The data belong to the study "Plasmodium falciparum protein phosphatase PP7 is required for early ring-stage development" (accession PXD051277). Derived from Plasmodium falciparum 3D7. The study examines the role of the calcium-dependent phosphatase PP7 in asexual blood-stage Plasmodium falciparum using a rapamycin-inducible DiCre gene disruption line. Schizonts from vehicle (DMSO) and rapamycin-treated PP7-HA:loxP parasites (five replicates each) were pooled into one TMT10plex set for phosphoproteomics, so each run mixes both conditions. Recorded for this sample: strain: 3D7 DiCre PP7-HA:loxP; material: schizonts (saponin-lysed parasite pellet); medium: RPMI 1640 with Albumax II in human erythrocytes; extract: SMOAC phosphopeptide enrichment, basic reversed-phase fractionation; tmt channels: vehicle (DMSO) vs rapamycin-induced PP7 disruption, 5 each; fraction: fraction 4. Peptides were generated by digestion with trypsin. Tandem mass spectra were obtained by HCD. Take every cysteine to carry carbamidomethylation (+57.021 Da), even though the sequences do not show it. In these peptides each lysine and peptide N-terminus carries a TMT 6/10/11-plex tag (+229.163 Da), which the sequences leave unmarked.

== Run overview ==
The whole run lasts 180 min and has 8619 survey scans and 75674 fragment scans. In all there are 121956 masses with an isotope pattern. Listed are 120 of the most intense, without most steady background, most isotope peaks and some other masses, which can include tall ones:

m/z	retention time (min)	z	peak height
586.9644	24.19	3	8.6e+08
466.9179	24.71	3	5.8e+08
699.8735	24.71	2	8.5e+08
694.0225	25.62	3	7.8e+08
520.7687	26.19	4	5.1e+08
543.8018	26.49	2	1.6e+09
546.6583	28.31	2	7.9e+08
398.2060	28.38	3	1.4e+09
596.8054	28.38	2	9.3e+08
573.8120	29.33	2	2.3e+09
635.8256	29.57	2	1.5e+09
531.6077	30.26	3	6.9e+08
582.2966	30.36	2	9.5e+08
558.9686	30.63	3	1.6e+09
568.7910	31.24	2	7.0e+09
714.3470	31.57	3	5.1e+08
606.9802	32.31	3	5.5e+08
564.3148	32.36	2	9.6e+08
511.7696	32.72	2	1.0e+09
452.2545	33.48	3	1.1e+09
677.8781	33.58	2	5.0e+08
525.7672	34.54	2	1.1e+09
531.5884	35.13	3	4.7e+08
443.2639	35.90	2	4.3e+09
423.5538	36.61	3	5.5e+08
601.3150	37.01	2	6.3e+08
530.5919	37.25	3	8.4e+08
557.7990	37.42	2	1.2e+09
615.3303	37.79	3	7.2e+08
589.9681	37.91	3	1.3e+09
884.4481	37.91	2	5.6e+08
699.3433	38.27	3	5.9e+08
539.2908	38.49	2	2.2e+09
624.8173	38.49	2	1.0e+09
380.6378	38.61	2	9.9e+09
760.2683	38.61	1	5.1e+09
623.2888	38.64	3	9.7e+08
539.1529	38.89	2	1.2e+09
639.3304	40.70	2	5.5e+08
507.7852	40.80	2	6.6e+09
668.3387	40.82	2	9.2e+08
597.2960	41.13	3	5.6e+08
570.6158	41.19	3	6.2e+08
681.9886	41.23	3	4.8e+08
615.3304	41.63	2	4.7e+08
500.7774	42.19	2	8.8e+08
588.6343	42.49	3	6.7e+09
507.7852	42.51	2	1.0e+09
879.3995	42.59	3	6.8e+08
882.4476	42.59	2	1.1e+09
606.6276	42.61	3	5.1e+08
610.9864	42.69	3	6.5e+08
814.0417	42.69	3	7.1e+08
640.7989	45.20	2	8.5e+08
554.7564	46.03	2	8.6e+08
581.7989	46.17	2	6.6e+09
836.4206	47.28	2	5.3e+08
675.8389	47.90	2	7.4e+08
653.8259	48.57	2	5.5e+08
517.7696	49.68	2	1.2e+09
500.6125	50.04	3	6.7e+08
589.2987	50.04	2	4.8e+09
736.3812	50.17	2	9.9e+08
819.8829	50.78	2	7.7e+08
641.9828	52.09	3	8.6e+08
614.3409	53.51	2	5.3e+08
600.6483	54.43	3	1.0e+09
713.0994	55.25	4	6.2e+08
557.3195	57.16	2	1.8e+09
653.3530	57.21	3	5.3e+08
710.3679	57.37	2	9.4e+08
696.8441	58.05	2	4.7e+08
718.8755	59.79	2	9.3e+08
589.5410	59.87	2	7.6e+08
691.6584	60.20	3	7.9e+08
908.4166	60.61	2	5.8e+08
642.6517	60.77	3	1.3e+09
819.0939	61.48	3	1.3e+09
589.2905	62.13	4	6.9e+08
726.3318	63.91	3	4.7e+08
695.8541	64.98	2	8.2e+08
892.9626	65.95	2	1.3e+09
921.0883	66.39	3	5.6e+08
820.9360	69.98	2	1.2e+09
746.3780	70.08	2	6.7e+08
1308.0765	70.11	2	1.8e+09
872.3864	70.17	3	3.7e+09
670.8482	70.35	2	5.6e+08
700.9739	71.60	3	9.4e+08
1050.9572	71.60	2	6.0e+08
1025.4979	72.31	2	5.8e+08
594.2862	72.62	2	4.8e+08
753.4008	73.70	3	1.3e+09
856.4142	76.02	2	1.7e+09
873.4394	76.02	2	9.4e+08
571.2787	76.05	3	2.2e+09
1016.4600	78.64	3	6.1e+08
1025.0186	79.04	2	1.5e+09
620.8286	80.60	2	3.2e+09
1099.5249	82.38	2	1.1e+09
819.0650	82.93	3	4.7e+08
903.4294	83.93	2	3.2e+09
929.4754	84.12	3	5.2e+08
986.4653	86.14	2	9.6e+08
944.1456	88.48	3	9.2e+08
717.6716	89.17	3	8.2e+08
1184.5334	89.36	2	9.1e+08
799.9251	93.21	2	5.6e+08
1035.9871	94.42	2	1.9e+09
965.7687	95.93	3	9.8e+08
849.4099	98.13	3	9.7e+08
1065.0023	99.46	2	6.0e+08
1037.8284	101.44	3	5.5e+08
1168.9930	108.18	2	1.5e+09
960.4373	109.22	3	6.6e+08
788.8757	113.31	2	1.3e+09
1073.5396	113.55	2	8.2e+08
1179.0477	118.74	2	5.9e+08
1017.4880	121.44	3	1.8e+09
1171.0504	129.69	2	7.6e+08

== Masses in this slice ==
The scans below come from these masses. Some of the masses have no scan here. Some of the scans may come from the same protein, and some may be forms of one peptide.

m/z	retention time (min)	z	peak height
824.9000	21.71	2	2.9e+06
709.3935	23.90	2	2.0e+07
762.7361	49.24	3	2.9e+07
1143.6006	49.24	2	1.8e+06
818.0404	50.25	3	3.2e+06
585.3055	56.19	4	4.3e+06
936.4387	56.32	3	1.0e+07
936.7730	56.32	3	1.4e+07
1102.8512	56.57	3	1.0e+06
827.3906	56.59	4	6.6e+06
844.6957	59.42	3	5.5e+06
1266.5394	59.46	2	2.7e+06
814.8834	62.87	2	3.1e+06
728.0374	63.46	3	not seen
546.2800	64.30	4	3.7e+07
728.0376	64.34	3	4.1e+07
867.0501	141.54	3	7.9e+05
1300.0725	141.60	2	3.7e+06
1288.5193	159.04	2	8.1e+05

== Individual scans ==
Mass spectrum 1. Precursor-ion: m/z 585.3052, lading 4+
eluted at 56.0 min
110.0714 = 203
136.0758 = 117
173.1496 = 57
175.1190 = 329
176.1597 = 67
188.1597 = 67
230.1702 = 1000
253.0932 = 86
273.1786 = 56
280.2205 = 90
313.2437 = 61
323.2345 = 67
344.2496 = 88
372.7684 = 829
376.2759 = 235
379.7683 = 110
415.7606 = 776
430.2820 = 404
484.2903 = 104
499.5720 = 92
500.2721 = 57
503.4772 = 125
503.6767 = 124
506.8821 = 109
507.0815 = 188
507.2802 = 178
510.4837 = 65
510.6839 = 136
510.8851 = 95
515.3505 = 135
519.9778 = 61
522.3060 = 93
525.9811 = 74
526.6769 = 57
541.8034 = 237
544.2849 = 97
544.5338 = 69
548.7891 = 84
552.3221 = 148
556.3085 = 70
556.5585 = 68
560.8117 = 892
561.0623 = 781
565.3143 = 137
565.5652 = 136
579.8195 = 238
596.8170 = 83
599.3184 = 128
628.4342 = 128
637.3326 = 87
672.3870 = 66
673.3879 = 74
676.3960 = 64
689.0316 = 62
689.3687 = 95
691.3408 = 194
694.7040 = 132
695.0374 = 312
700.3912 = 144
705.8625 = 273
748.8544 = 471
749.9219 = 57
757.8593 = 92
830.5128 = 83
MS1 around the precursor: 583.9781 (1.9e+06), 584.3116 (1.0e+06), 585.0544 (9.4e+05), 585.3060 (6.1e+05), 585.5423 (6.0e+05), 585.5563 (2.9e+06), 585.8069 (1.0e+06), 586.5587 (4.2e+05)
Peaks accounted for:
ion	m/z
y_1 +R	175.1190
y_3(2+) +LK	323.2345
y_4(2+) +V	372.7684
y_5(2+) +D	430.2820
b_3 +KQD	830.5128
b_3(2+)	415.7606
b_4(2+) +H	484.2903
b_5(2+) +D	541.8034
b_6(2+) +D	599.3184
y_2-17	515.3505
y_3-17	628.4342
y_7-98(2+)	522.3060
y_8-98(2+)	579.8195
y_9-98(2+)	637.3326
y_10-98(2+)	705.8625
b_8-98(2+)	691.3408
b_9-98(2+)	748.8544
precursor-98(4+)	560.8117
internal DH	253.0932
imm. H	110.0714
cleaved tag	230.1702
precursor-98(4+) iso1	561.0623
Plausible peptides:
* KQDHDDS(ph)DDVLKR	99%
Source protein: Pre-mRNA-processing ATP-dependent RNA helicase PRP5, putative (PF3D7_0508700, Q8I416)

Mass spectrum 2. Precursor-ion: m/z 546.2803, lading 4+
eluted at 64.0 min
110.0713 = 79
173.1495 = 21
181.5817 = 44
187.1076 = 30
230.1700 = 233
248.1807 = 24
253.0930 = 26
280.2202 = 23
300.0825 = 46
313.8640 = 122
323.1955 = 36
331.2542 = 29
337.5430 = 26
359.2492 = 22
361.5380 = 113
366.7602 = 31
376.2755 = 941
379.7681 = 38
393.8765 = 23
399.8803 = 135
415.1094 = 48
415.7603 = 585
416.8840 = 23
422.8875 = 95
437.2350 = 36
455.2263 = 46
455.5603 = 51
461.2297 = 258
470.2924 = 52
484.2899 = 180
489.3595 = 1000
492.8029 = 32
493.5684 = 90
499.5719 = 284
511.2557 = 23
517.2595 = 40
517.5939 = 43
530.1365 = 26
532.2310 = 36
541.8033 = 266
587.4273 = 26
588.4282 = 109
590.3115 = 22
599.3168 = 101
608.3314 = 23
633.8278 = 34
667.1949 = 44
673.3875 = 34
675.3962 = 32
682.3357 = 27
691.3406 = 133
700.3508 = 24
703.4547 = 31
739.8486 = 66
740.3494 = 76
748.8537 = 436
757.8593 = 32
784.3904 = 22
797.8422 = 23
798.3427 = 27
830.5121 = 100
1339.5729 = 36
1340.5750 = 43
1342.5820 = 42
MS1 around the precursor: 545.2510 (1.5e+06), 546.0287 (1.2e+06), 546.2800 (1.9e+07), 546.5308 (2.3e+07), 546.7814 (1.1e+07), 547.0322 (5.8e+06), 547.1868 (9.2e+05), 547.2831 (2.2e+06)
Against scan 1, this peptide measures about 156.10 Da lighter. Recurring here: scan 1's b_3, b_3(2+), b_4(2+), b_5(2+) and b_6(2+).
Peaks accounted for:
ion	m/z
y_1 +K	376.2755
y_2 +L	489.3595
y_3 +V	588.4282
y_4 +D	703.4547
y_11(2+)	798.3427
b_1 +K	587.4273
b_3 +QD	830.5121
b_3(2+)	415.7603
b_4(2+) +H	484.2899
b_4(3+)	323.1955
b_5(2+) +D	541.8033
b_5(3+)	361.5380
b_6(2+) +D	599.3168
b_6(3+)	399.8803
b_9(2+) +S(ph)DD	797.8422
b_9(3+)	532.2310
y_1-17	359.2492
b_6-18(2+)	590.3115
b_7-98(2+)	633.8278
b_8-98(2+)	691.3406
b_9-98(2+)	748.8537
internal DH	253.0930
imm. H	110.0713
cleaved tag	230.1700
Plausible peptides:
* KQDHDDS(ph)DDVLK	99%
Source protein: Pre-mRNA-processing ATP-dependent RNA helicase PRP5, putative (PF3D7_0508700, Q8I416)

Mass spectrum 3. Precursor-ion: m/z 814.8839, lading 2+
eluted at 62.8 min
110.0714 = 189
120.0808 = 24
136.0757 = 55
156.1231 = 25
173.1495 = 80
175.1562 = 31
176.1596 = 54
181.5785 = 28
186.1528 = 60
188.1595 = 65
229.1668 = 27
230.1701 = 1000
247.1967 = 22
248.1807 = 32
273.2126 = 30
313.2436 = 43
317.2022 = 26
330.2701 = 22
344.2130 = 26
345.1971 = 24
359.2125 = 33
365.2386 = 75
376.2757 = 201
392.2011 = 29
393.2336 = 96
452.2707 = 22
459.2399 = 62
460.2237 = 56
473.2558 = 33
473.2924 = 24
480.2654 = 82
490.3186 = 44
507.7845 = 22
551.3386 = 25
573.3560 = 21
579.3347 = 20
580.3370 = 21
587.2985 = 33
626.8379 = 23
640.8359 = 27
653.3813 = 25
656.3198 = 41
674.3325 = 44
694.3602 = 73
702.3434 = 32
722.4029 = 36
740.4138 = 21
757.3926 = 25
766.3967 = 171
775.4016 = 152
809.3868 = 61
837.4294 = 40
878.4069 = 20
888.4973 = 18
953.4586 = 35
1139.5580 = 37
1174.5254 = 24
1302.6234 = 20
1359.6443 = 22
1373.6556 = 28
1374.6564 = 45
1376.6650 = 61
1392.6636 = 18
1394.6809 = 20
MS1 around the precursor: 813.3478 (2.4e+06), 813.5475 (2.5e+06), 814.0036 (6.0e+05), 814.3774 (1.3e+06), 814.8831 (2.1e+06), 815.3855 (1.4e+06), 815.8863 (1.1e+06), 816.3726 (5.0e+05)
Peaks accounted for:
ion	m/z
y_1 +K	376.2757
y_2 +N	490.3186
y_3 +Y	653.3813
b_1 +Y	393.2336
b_2 +S	480.2654
b_3 +V	579.3347
b_4 +D	694.3602
b_5 +D	809.3868
y_2-17	473.2924
y_4-98	722.4029
y_5-98	837.4294
b_6-98	878.4069
a_1	365.2386
a_2	452.2707
a_3	551.3386
imm. Y	136.0757
cleaved tag	230.1701
Plausible peptides:
* YSVDDS(ph)YNK	99%
Source protein: Pre-mRNA-processing ATP-dependent RNA helicase PRP5, putative (PF3D7_0508700, Q8I416)

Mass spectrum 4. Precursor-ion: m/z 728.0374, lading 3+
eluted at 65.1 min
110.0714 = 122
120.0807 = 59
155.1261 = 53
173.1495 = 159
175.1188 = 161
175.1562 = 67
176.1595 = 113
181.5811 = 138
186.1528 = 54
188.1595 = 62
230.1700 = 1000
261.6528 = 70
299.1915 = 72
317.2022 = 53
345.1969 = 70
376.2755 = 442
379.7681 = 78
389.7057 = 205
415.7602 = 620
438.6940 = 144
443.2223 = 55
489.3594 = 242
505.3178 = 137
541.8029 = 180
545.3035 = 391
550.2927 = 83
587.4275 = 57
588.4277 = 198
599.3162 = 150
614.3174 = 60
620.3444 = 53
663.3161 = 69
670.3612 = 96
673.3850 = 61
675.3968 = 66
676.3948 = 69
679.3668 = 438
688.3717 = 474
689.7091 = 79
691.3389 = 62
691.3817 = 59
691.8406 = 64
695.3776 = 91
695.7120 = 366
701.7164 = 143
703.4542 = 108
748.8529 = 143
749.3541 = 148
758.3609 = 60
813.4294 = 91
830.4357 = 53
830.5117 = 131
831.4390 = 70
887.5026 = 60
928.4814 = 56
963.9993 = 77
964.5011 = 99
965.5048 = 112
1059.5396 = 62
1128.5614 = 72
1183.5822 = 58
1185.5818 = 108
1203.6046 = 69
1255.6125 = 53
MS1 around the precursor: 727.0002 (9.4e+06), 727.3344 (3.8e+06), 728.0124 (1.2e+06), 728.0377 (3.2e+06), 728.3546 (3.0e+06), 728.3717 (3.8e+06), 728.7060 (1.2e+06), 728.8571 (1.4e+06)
The same neutral mass as scan 2, in a different charge state. Shared peaks include that scan's b_3, b_3(2+), b_5(2+), b_6(2+), y_1, y_2, y_3 and y_4.
Peaks accounted for:
ion	m/z
y_1 +K	376.2755
y_2 +L	489.3594
y_3 +V	588.4277
y_4 +D	703.4542
b_1 +K	587.4275
b_3 +QD	830.5117
b_3(2+)	415.7602
b_5(2+) +HD	541.8029
b_6(2+) +D	599.3162
y_6-98	887.5026
y_11-98(2+)	749.3541
b_8-98(2+)	691.3389
b_9-98(2+)	748.8529
precursor-98(3+)	695.3776
imm. H	110.0714
cleaved tag	230.1700
b_8-98(2+) iso1	691.8406
Plausible peptides:
* KQDHDDS(ph)DDVLK	99%
Source protein: Pre-mRNA-processing ATP-dependent RNA helicase PRP5, putative (PF3D7_0508700, Q8I416)

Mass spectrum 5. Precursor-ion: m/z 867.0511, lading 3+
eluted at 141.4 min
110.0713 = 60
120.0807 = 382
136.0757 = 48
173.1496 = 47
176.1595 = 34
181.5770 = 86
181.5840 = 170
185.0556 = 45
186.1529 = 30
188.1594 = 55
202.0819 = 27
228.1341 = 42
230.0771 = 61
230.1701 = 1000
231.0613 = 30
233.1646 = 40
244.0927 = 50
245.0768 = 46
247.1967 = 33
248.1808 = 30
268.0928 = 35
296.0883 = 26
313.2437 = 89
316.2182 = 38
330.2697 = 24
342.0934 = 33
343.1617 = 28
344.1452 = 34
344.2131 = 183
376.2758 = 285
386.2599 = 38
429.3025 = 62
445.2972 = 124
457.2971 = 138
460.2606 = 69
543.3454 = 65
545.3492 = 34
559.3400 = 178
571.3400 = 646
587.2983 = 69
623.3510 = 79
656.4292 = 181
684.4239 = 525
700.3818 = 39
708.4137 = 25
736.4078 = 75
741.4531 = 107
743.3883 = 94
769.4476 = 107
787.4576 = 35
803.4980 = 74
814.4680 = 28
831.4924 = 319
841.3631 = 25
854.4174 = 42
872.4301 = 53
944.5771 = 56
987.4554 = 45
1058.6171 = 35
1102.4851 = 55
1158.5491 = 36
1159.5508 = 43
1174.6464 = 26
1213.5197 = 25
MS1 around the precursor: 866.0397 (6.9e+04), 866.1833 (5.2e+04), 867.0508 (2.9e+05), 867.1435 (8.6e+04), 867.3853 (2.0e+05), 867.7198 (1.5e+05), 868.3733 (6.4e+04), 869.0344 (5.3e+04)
Peaks accounted for:
ion	m/z
y_1 +K	376.2758
b_1 +N	344.2131
b_2 +L	457.2971
b_3 +N	571.3400
b_4 +I	684.4239
b_5 +F	831.4924
b_6 +I	944.5771
b_7 +N	1058.6171
y_2-98	445.2972
y_3-98	559.3400
y_5-98	841.3631
b_5-17	814.4680
a_1	316.2182
a_2	429.3025
a_3	543.3454
a_4	656.4292
a_5	803.4980
internal ND-28	202.0819
internal LN	228.1341
internal ND	230.0771
internal DD	231.0613
internal DQ	244.0927
internal DE	245.0768
internal IND	343.1617
imm. F	120.0807
cleaved tag	230.1701
Plausible peptides:
* NLNIFINDQDDES(ph)DNS(ph)K	99%
Source protein: Pre-mRNA-processing ATP-dependent RNA helicase PRP5, putative (PF3D7_0508700, Q8I416)

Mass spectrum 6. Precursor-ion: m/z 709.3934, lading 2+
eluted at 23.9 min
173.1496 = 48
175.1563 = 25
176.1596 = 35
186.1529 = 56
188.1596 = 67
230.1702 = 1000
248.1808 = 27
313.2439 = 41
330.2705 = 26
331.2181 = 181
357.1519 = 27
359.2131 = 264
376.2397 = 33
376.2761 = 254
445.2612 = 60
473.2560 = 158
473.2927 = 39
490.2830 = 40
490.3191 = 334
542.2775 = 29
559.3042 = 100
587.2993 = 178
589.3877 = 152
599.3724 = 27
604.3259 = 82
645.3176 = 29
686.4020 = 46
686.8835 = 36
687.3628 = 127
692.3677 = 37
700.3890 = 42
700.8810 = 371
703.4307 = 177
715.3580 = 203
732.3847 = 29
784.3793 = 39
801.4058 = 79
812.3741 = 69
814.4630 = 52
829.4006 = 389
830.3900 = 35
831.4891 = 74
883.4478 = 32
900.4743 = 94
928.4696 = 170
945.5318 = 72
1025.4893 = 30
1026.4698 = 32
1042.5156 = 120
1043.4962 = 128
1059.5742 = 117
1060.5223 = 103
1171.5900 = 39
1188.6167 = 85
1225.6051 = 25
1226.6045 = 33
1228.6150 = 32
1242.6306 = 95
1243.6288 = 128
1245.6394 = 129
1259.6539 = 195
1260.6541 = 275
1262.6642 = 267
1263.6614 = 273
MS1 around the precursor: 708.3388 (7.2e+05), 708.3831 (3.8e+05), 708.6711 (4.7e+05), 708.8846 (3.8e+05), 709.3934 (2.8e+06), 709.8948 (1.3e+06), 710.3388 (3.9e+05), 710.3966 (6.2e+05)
Peaks accounted for:
ion	m/z
y_1 +K	376.2761
y_2 +N	490.3191
y_3 +V	589.3877
y_4 +N	703.4307
y_5 +Q	831.4891
y_6 +N	945.5318
y_7 +N	1059.5742
b_1 +E	359.2131
b_2 +N	473.2560
b_3 +N	587.2993
b_4 +Q	715.3580
b_5 +N	829.4006
b_6 +V	928.4696
b_7 +N	1042.5156
y_2-17	473.2927
y_4-17	686.4020
y_5-17	814.4630
b_5-17	812.3741
b_7-17	1025.4893
a_1	331.2181
a_2	445.2612
a_3	559.3042
a_4	687.3628
a_5	801.4058
a_6	900.4743
precursor-18(2+)	700.3890
precursor-17(2+)	700.8810
internal NNQ	357.1519
cleaved tag	230.1702
Plausible peptides:
* ENNQNVNK	99%
Source protein: Rhoptry associated adhesin (PF3D7_1012200, Q8IJS3)

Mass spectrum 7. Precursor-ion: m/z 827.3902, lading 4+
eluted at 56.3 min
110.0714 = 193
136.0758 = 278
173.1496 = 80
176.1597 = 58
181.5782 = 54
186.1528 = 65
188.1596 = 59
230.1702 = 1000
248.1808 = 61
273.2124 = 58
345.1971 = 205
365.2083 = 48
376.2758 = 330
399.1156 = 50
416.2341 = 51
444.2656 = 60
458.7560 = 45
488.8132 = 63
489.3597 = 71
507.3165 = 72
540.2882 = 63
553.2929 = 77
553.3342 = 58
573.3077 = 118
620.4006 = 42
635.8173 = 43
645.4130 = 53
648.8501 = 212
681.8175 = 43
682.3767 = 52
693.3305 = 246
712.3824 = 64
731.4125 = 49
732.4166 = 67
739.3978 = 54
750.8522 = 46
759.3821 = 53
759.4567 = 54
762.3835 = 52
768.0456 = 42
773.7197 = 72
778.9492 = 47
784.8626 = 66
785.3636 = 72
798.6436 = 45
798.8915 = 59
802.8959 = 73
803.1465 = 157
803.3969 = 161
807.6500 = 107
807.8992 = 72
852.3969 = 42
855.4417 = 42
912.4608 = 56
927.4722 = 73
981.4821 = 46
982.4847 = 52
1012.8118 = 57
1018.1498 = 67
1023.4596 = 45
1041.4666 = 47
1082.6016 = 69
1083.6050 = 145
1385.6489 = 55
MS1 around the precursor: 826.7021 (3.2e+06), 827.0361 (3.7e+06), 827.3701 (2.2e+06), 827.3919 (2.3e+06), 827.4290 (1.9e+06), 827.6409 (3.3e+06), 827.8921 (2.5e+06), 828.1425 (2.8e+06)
Peaks accounted for:
ion	m/z
y_1 +K	376.2758
y_4(2+) +ENK	488.8132
y_5(2+) +E	553.3342
y_7(2+) +EE	682.3767
y_8(2+) +N	739.3978
b_1 +D	345.1971
b_2 +V	444.2656
b_3 +E	573.3077
b_4(2+) +R	365.2083
b_8(2+)	635.8173
b_9 +D	1385.6489
b_9(2+)	693.3305
y_10-98(2+)	855.4417
y_11-98(2+)	912.4608
b_4-17	712.3824
b_6-17	927.4722
b_11-98(2+)	784.8626
precursor-98(4+)	802.8959
imm. Y	136.0758
cleaved tag	230.1702
b_11-98(2+) iso1	785.3636
precursor-98(4+) iso1	803.1465
precursor-98(4+) iso2	803.3969
Plausible peptides:
* DVERNTYYDNS(ph)YNEEEENKK	99%
Source protein: Pre-mRNA-processing ATP-dependent RNA helicase PRP5, putative (PF3D7_0508700, Q8I416)

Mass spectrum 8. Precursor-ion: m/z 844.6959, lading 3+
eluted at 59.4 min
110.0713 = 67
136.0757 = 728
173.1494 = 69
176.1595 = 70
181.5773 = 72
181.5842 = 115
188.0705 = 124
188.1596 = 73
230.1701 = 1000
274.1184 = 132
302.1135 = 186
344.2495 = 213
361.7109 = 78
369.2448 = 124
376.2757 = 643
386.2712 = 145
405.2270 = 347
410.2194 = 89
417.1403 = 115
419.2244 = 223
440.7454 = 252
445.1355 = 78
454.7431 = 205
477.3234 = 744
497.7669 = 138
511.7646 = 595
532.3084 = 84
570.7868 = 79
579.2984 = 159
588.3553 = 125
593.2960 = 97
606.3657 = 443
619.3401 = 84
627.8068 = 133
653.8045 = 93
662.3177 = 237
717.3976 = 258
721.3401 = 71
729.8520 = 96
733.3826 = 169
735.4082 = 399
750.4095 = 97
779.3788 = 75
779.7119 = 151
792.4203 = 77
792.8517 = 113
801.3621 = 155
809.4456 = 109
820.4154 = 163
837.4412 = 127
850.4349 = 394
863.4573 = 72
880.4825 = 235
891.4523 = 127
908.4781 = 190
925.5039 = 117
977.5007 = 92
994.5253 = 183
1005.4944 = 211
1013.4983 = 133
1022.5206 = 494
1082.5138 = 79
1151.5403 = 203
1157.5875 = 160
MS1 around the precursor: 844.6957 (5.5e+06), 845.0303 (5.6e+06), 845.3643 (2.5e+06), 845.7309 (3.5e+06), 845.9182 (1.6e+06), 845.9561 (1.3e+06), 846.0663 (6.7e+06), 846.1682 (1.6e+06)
Peaks accounted for:
ion	m/z
y_1 +K	376.2757
y_2 +T	477.3234
y_3 +E	606.3657
y_4 +E	735.4082
y_5 +D	850.4349
y_6 +Y	1013.4983
b_1 +R	386.2712
b_4 +YSN	750.4095
b_5 +S	837.4412
b_5(2+)	419.2244
b_6 +A	908.4781
b_6(2+)	454.7431
b_7 +N	1022.5206
b_7(2+)	511.7646
b_8(2+) +Y	593.2960
y_3-18	588.3553
y_4-18	717.3976
y_7-98	1082.5138
b_2-17	532.3084
b_3-17	619.3401
b_4-17	733.3826
b_5-17	820.4154
b_5-18(2+)	410.2194
b_6-17	891.4523
b_7-17	1005.4944
b_9-98(2+)	627.8068
a_5	809.4456
a_6	880.4825
a_7	994.5253
imm. Y	136.0757
cleaved tag	230.1701
Plausible peptides:
* RYSNSANYS(ph)S(ph)YDEETK	98%
Source protein: Pre-mRNA-processing ATP-dependent RNA helicase PRP5, putative (PF3D7_0508700, Q8I416)

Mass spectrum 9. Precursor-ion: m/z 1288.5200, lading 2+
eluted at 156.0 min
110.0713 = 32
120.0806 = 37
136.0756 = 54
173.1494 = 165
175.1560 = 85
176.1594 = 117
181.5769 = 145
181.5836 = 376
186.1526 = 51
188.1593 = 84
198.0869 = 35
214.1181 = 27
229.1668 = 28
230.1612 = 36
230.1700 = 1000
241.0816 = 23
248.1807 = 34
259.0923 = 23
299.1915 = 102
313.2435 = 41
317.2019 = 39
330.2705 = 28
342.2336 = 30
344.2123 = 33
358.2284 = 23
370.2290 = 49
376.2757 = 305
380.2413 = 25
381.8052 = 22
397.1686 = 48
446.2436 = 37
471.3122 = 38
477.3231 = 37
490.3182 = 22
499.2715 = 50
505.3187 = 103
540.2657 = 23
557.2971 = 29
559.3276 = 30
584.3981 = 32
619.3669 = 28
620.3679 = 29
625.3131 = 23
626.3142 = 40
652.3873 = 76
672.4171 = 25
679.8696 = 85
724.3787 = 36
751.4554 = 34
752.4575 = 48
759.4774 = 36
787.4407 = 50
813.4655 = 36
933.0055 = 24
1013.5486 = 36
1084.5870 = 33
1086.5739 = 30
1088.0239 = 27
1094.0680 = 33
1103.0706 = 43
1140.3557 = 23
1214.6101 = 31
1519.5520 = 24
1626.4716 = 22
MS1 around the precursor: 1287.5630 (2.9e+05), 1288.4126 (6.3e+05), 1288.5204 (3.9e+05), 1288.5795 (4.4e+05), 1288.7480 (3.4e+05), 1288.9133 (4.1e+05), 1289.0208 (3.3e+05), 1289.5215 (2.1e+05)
Peaks accounted for: no ion series assigned
Plausible peptides: no reliable match

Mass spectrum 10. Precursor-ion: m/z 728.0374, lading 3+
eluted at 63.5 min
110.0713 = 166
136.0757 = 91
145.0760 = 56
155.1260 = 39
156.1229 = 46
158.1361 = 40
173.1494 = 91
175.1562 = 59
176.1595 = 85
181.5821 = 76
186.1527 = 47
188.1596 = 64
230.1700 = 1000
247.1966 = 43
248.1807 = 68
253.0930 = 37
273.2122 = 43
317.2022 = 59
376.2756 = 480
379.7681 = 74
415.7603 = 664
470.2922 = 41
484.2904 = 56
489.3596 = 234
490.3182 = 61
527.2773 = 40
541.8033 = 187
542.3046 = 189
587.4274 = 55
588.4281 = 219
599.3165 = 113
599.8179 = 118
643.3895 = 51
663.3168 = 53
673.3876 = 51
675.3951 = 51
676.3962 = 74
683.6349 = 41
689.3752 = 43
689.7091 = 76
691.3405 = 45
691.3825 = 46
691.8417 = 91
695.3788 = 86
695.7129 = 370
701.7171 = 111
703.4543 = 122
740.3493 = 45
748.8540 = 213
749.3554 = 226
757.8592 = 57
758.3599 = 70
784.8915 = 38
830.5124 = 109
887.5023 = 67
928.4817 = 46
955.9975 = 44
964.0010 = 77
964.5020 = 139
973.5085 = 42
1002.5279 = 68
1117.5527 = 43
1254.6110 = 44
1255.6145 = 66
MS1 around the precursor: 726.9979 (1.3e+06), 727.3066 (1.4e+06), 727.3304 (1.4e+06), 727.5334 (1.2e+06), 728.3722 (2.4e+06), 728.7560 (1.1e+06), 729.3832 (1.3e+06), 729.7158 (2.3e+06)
The same precursor as scan 4, but 2 min earlier. Recurring here: that scan's b_3, b_3(2+), b_5(2+), b_6(2+), y_1, y_2, y_3 and y_4.
Peaks accounted for:
ion	m/z
y_1 +K	376.2756
y_2 +L	489.3596
y_3 +V	588.4281
y_4 +D	703.4543
b_1 +K	587.4274
b_3 +QD	830.5124
b_3(2+)	415.7603
b_4(2+) +H	484.2904
b_5(2+) +D	541.8033
b_6(2+) +D	599.3165
y_6-98	887.5023
y_7-98	1002.5279
y_8-98	1117.5527
y_9-98	1254.6110
y_11-98(2+)	749.3554
b_8-98(2+)	691.3405
b_9-98(2+)	748.8540
precursor-98(3+)	695.3788
internal DH	253.0930
imm. H	110.0713
cleaved tag	230.1700
b_5(2+) iso1	542.3046
b_6(2+) iso1	599.8179
y_9-98 iso1	1255.6145
Plausible peptides:
* KQDHDDS(ph)DDVLK	99%
Source protein: Pre-mRNA-processing ATP-dependent RNA helicase PRP5, putative (PF3D7_0508700, Q8I416)

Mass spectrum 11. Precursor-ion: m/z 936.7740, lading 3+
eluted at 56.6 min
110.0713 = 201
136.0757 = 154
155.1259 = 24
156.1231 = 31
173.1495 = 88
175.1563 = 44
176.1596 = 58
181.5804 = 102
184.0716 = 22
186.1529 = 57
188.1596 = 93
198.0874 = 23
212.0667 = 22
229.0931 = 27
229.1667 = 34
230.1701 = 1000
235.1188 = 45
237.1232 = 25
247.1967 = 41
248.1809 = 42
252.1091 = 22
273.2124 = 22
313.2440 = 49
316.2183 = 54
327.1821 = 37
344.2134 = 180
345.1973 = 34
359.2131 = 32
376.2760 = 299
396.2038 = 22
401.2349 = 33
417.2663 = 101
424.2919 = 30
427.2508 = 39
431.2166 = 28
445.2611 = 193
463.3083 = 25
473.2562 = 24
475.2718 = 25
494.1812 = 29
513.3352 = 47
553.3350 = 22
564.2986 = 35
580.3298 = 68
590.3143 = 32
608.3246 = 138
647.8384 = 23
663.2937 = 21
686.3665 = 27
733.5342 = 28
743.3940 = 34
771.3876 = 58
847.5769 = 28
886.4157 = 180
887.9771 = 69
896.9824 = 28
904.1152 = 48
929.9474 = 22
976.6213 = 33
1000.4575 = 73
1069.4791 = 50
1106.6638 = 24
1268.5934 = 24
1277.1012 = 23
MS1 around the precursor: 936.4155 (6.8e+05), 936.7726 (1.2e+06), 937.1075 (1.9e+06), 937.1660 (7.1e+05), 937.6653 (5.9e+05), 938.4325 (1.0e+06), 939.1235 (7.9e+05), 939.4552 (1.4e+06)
Peaks accounted for:
ion	m/z
y_1 +K	376.2760
y_2 +K	733.5342
y_3 +N	847.5769
y_3(2+)	424.2919
y_4 +E	976.6213
y_5(2+) +E	553.3350
b_1 +N	344.2134
b_2 +T	445.2611
b_3 +Y	608.3246
b_4 +Y	771.3876
b_5 +D	886.4157
b_6 +N	1000.4575
b_2-18	427.2508
b_3-18	590.3143
b_7-98	1069.4791
a_1	316.2183
a_2	417.2663
a_3	580.3298
a_4	743.3940
imm. Y	136.0757
cleaved tag	230.1701
Plausible peptides:
* NTYYDNS(ph)YNEEEENKK picked at isotope +1	70%
* NTYYDNSY(ph)NEEEENKK picked at isotope +1	25%
Source protein: Pre-mRNA-processing ATP-dependent RNA helicase PRP5, putative (PF3D7_0508700, Q8I416)

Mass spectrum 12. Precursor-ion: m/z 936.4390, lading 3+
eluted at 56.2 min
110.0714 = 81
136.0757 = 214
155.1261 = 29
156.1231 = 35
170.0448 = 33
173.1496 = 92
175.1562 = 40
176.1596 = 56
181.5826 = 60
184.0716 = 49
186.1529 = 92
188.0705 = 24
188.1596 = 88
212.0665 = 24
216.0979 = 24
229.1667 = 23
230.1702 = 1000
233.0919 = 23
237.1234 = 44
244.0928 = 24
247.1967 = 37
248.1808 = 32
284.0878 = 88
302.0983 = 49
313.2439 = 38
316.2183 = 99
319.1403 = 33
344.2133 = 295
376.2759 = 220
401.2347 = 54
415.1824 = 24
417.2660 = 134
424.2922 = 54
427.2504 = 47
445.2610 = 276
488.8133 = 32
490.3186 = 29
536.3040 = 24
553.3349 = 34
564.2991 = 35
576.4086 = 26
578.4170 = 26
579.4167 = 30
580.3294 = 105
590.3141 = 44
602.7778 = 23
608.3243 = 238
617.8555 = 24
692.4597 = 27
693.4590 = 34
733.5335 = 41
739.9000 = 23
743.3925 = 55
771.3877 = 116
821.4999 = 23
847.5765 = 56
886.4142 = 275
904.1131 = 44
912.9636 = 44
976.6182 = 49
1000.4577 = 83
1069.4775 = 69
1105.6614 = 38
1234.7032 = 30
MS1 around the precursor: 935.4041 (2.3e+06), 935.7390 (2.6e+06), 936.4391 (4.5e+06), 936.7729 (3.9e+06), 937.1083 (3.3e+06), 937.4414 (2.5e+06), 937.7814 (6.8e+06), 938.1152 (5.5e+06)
Compared with scan 7, this peptide measures about 499.24 Da lighter. The peaks in common include that scan's y_1, y_4(2+) and y_5(2+). Moved by the same mass: that scan's b_9 to 886.4142 (b_5 here).
Peaks accounted for:
ion	m/z
y_1 +K	376.2759
y_2 +K	733.5335
y_3 +N	847.5765
y_3(2+)	424.2922
y_4 +E	976.6182
y_4(2+)	488.8133
y_5 +E	1105.6614
y_5(2+)	553.3349
y_6 +E	1234.7032
y_6(2+)	617.8555
b_1 +N	344.2133
b_2 +T	445.2610
b_3 +Y	608.3243
b_4 +Y	771.3877
b_5 +D	886.4142
b_6 +N	1000.4577
b_2-18	427.2504
b_3-18	590.3141
b_7-98	1069.4775
a_1	316.2183
a_2	417.2660
a_3	580.3294
a_4	743.3925
internal NE-28	216.0979
internal NE	244.0928
imm. Y	136.0757
cleaved tag	230.1702
Plausible peptides:
* NTYYDNS(ph)YNEEEENKK	65%
* NTYYDNSY(ph)NEEEENKK	30%
Source protein: Pre-mRNA-processing ATP-dependent RNA helicase PRP5, putative (PF3D7_0508700, Q8I416)

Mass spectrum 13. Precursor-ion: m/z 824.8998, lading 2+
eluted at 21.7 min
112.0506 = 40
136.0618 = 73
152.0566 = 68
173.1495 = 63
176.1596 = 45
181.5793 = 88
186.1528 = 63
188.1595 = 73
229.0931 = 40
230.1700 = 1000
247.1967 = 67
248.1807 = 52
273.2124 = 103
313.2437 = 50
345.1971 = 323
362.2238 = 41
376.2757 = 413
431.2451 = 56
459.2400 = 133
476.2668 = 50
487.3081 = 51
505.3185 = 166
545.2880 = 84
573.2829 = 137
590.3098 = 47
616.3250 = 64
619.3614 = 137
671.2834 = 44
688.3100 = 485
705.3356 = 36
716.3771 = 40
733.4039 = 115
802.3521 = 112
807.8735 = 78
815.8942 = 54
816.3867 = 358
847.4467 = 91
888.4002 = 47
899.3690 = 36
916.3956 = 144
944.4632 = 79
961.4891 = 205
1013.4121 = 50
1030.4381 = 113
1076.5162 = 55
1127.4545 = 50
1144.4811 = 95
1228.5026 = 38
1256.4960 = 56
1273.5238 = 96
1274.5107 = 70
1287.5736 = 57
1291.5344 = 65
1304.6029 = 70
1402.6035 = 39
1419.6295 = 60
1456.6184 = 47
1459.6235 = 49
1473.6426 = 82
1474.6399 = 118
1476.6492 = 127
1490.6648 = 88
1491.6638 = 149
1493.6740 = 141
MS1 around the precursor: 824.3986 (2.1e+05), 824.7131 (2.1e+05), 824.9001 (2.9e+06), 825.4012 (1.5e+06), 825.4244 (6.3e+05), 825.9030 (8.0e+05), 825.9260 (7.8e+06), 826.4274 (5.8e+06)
Peaks accounted for:
ion	m/z
y_1 +K	376.2757
y_2 +E	505.3185
y_3 +N	619.3614
y_4 +N	733.4039
y_5 +N	847.4467
y_6 +N	961.4891
y_7 +D	1076.5162
y_9 +NN	1304.6029
b_1 +D	345.1971
b_2 +N	459.2400
b_3 +N	573.2829
b_4 +D	688.3100
b_5 +N	802.3521
b_6 +N	916.3956
b_7 +N	1030.4381
b_8 +N	1144.4811
b_9 +E	1273.5238
y_2-18	487.3081
y_4-17	716.3771
y_6-17	944.4632
y_9-17	1287.5736
b_4-17	671.2834
b_6-17	899.3690
b_7-17	1013.4121
b_8-17	1127.4545
b_9-17	1256.4960
a_2	431.2451
a_3	545.2880
a_6	888.4002
precursor-18(2+)	815.8942
precursor-17(2+)	816.3867
internal NN	229.0931
cleaved tag	230.1700
Plausible peptides:
* DNNDNNNNEK	99%
Source protein: Rhoptry associated adhesin (PF3D7_1012200, Q8IJS3)

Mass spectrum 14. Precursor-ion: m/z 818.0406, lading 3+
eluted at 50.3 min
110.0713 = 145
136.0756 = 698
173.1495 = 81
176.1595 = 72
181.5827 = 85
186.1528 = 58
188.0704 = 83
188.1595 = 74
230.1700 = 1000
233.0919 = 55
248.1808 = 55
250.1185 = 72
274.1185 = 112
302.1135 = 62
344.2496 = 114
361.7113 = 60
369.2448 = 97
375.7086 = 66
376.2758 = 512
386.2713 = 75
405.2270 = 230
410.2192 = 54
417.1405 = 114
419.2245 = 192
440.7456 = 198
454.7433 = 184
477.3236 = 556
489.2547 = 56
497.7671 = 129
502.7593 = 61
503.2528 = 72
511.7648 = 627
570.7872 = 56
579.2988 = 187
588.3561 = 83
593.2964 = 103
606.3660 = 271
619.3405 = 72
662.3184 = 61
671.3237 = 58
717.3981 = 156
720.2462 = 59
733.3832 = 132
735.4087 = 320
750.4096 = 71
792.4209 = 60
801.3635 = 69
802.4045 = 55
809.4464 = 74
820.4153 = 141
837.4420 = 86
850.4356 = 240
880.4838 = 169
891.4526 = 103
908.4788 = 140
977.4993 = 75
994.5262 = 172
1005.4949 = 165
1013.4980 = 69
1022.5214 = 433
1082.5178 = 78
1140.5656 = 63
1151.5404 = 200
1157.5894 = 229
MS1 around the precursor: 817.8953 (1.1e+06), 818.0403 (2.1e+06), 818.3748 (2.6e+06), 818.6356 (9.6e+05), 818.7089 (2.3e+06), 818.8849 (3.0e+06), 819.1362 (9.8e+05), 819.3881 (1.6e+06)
Relative to scan 8, the neutral mass is about 79.97 Da lighter. The peaks in common include that scan's b_7(2+), b_8(2+), y_1, y_2, y_3, y_4, y_5 and y_6.
Peaks accounted for:
ion	m/z
y_1 +K	376.2758
y_2 +T	477.3236
y_3 +E	606.3660
y_4 +E	735.4087
y_5 +D	850.4356
y_6 +Y	1013.4980
b_1 +R	386.2713
b_4 +YSN	750.4096
b_4(2+)	375.7086
b_5 +S	837.4420
b_5(2+)	419.2245
b_6 +A	908.4788
b_6(2+)	454.7433
b_7 +N	1022.5214
b_7(2+)	511.7648
b_8(2+) +Y	593.2964
y_3-18	588.3561
y_4-18	717.3981
y_7-98	1082.5178
b_3-17	619.3405
b_4-17	733.3832
b_5-17	820.4153
b_5-18(2+)	410.2192
b_6-17	891.4526
b_7-17	1005.4949
b_7-18(2+)	502.7593
b_7-17(2+)	503.2528
b_10-98(2+)	671.3237
a_5	809.4464
a_6	880.4838
a_7	994.5262
imm. Y	136.0756
cleaved tag	230.1700
Plausible peptides:
* RYSNSANYSS(ph)YDEETK	75%
* RYSNSANYS(ph)SYDEETK	20%
Source protein: Pre-mRNA-processing ATP-dependent RNA helicase PRP5, putative (PF3D7_0508700, Q8I416)

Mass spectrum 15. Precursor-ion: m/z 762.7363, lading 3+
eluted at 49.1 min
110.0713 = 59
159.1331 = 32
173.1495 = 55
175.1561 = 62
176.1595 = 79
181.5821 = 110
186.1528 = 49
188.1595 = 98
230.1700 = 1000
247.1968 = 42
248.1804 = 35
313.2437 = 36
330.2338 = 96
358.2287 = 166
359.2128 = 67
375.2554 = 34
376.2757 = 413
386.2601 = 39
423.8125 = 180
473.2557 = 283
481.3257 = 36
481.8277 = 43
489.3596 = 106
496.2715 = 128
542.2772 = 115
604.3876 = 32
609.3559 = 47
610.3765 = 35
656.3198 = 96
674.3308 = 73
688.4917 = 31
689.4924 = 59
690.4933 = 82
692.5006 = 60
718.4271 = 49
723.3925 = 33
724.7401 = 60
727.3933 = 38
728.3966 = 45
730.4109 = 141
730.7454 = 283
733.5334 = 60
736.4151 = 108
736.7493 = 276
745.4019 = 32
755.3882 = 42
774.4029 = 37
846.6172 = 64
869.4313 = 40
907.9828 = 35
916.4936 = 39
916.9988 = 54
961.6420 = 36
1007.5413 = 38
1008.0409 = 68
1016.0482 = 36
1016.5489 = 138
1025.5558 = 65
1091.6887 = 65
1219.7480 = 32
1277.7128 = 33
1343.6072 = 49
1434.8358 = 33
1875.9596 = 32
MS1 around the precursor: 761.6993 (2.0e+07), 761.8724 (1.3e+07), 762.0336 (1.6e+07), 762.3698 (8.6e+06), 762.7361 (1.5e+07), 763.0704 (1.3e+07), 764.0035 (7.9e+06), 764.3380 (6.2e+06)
Peaks accounted for:
ion	m/z
y_1 +K	376.2757
y_2 +K	733.5334
y_3 +L	846.6172
y_3(2+)	423.8125
y_4 +D	961.6420
y_4(2+)	481.3257
b_1 +Q	358.2287
b_2 +D	473.2557
b_3-98	542.2772
b_4-98	656.3198
b_5-98	755.3882
b_6-98	869.4313
a_1	330.2338
cleaved tag	230.1700
y_4(2+) iso1	481.8277
Plausible peptides:
* QDS(ph)NVNTQEDLKK	90%
* QDSNVNT(ph)QEDLKK	10%
Source protein: Pre-mRNA-processing ATP-dependent RNA helicase PRP5, putative (PF3D7_0508700, Q8I416)

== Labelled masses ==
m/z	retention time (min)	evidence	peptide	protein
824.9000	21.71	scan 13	DNNDNNNNEK	Rhoptry associated adhesin (Q8IJS3)
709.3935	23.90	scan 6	ENNQNVNK	Rhoptry associated adhesin (Q8IJS3)
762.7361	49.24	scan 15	QDS(ph)NVNTQEDLKK (site uncertain)	Pre-mRNA-processing ATP-dependent RNA helicase PRP5, putative (Q8I416)
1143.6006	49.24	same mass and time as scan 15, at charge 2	QDS(ph)NVNTQEDLKK (site uncertain)	Pre-mRNA-processing ATP-dependent RNA helicase PRP5, putative (Q8I416)
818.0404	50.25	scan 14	RYSNSANYSS(ph)YDEETK (site uncertain)	Pre-mRNA-processing ATP-dependent RNA helicase PRP5, putative (Q8I416)
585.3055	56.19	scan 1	KQDHDDS(ph)DDVLKR	Pre-mRNA-processing ATP-dependent RNA helicase PRP5, putative (Q8I416)
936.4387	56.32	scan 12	NTYYDNS(ph)YNEEEENKK (site uncertain)	Pre-mRNA-processing ATP-dependent RNA helicase PRP5, putative (Q8I416)
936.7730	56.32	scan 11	NTYYDNS(ph)YNEEEENKK picked at isotope +1 (site uncertain)	Pre-mRNA-processing ATP-dependent RNA helicase PRP5, putative (Q8I416)
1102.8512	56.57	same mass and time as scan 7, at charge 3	DVERNTYYDNS(ph)YNEEEENKK	Pre-mRNA-processing ATP-dependent RNA helicase PRP5, putative (Q8I416)
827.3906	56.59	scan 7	DVERNTYYDNS(ph)YNEEEENKK	Pre-mRNA-processing ATP-dependent RNA helicase PRP5, putative (Q8I416)
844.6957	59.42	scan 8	RYSNSANYS(ph)S(ph)YDEETK	Pre-mRNA-processing ATP-dependent RNA helicase PRP5, putative (Q8I416)
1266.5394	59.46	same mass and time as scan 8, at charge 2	RYSNSANYS(ph)S(ph)YDEETK	Pre-mRNA-processing ATP-dependent RNA helicase PRP5, putative (Q8I416)
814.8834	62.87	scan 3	YSVDDS(ph)YNK	Pre-mRNA-processing ATP-dependent RNA helicase PRP5, putative (Q8I416)
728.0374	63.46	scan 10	KQDHDDS(ph)DDVLK	Pre-mRNA-processing ATP-dependent RNA helicase PRP5, putative (Q8I416)
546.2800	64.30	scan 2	KQDHDDS(ph)DDVLK	Pre-mRNA-processing ATP-dependent RNA helicase PRP5, putative (Q8I416)
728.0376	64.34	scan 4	KQDHDDS(ph)DDVLK	Pre-mRNA-processing ATP-dependent RNA helicase PRP5, putative (Q8I416)
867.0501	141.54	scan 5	NLNIFINDQDDES(ph)DNS(ph)K	Pre-mRNA-processing ATP-dependent RNA helicase PRP5, putative (Q8I416)
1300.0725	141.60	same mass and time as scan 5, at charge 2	NLNIFINDQDDES(ph)DNS(ph)K	Pre-mRNA-processing ATP-dependent RNA helicase PRP5, putative (Q8I416)
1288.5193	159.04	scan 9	unlabelled	-

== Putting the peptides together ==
- Scans 1, 2, 3, 4, 5, 7, 8, 10, 11, 12, 14 and 15: 8 peptides of Pre-mRNA-processing ATP-dependent RNA helicase PRP5, putative (PF3D7_0508700, Q8I416). These scans cover residues 30-42, 52-71, 81-89, 240-255, 402-418 and 547-559 of its 1490 residues.
- Scans 6 and 13: 2 peptides of Rhoptry associated adhesin (PF3D7_1012200, Q8IJS3). These scans cover residues 69-86 of its 267 residues.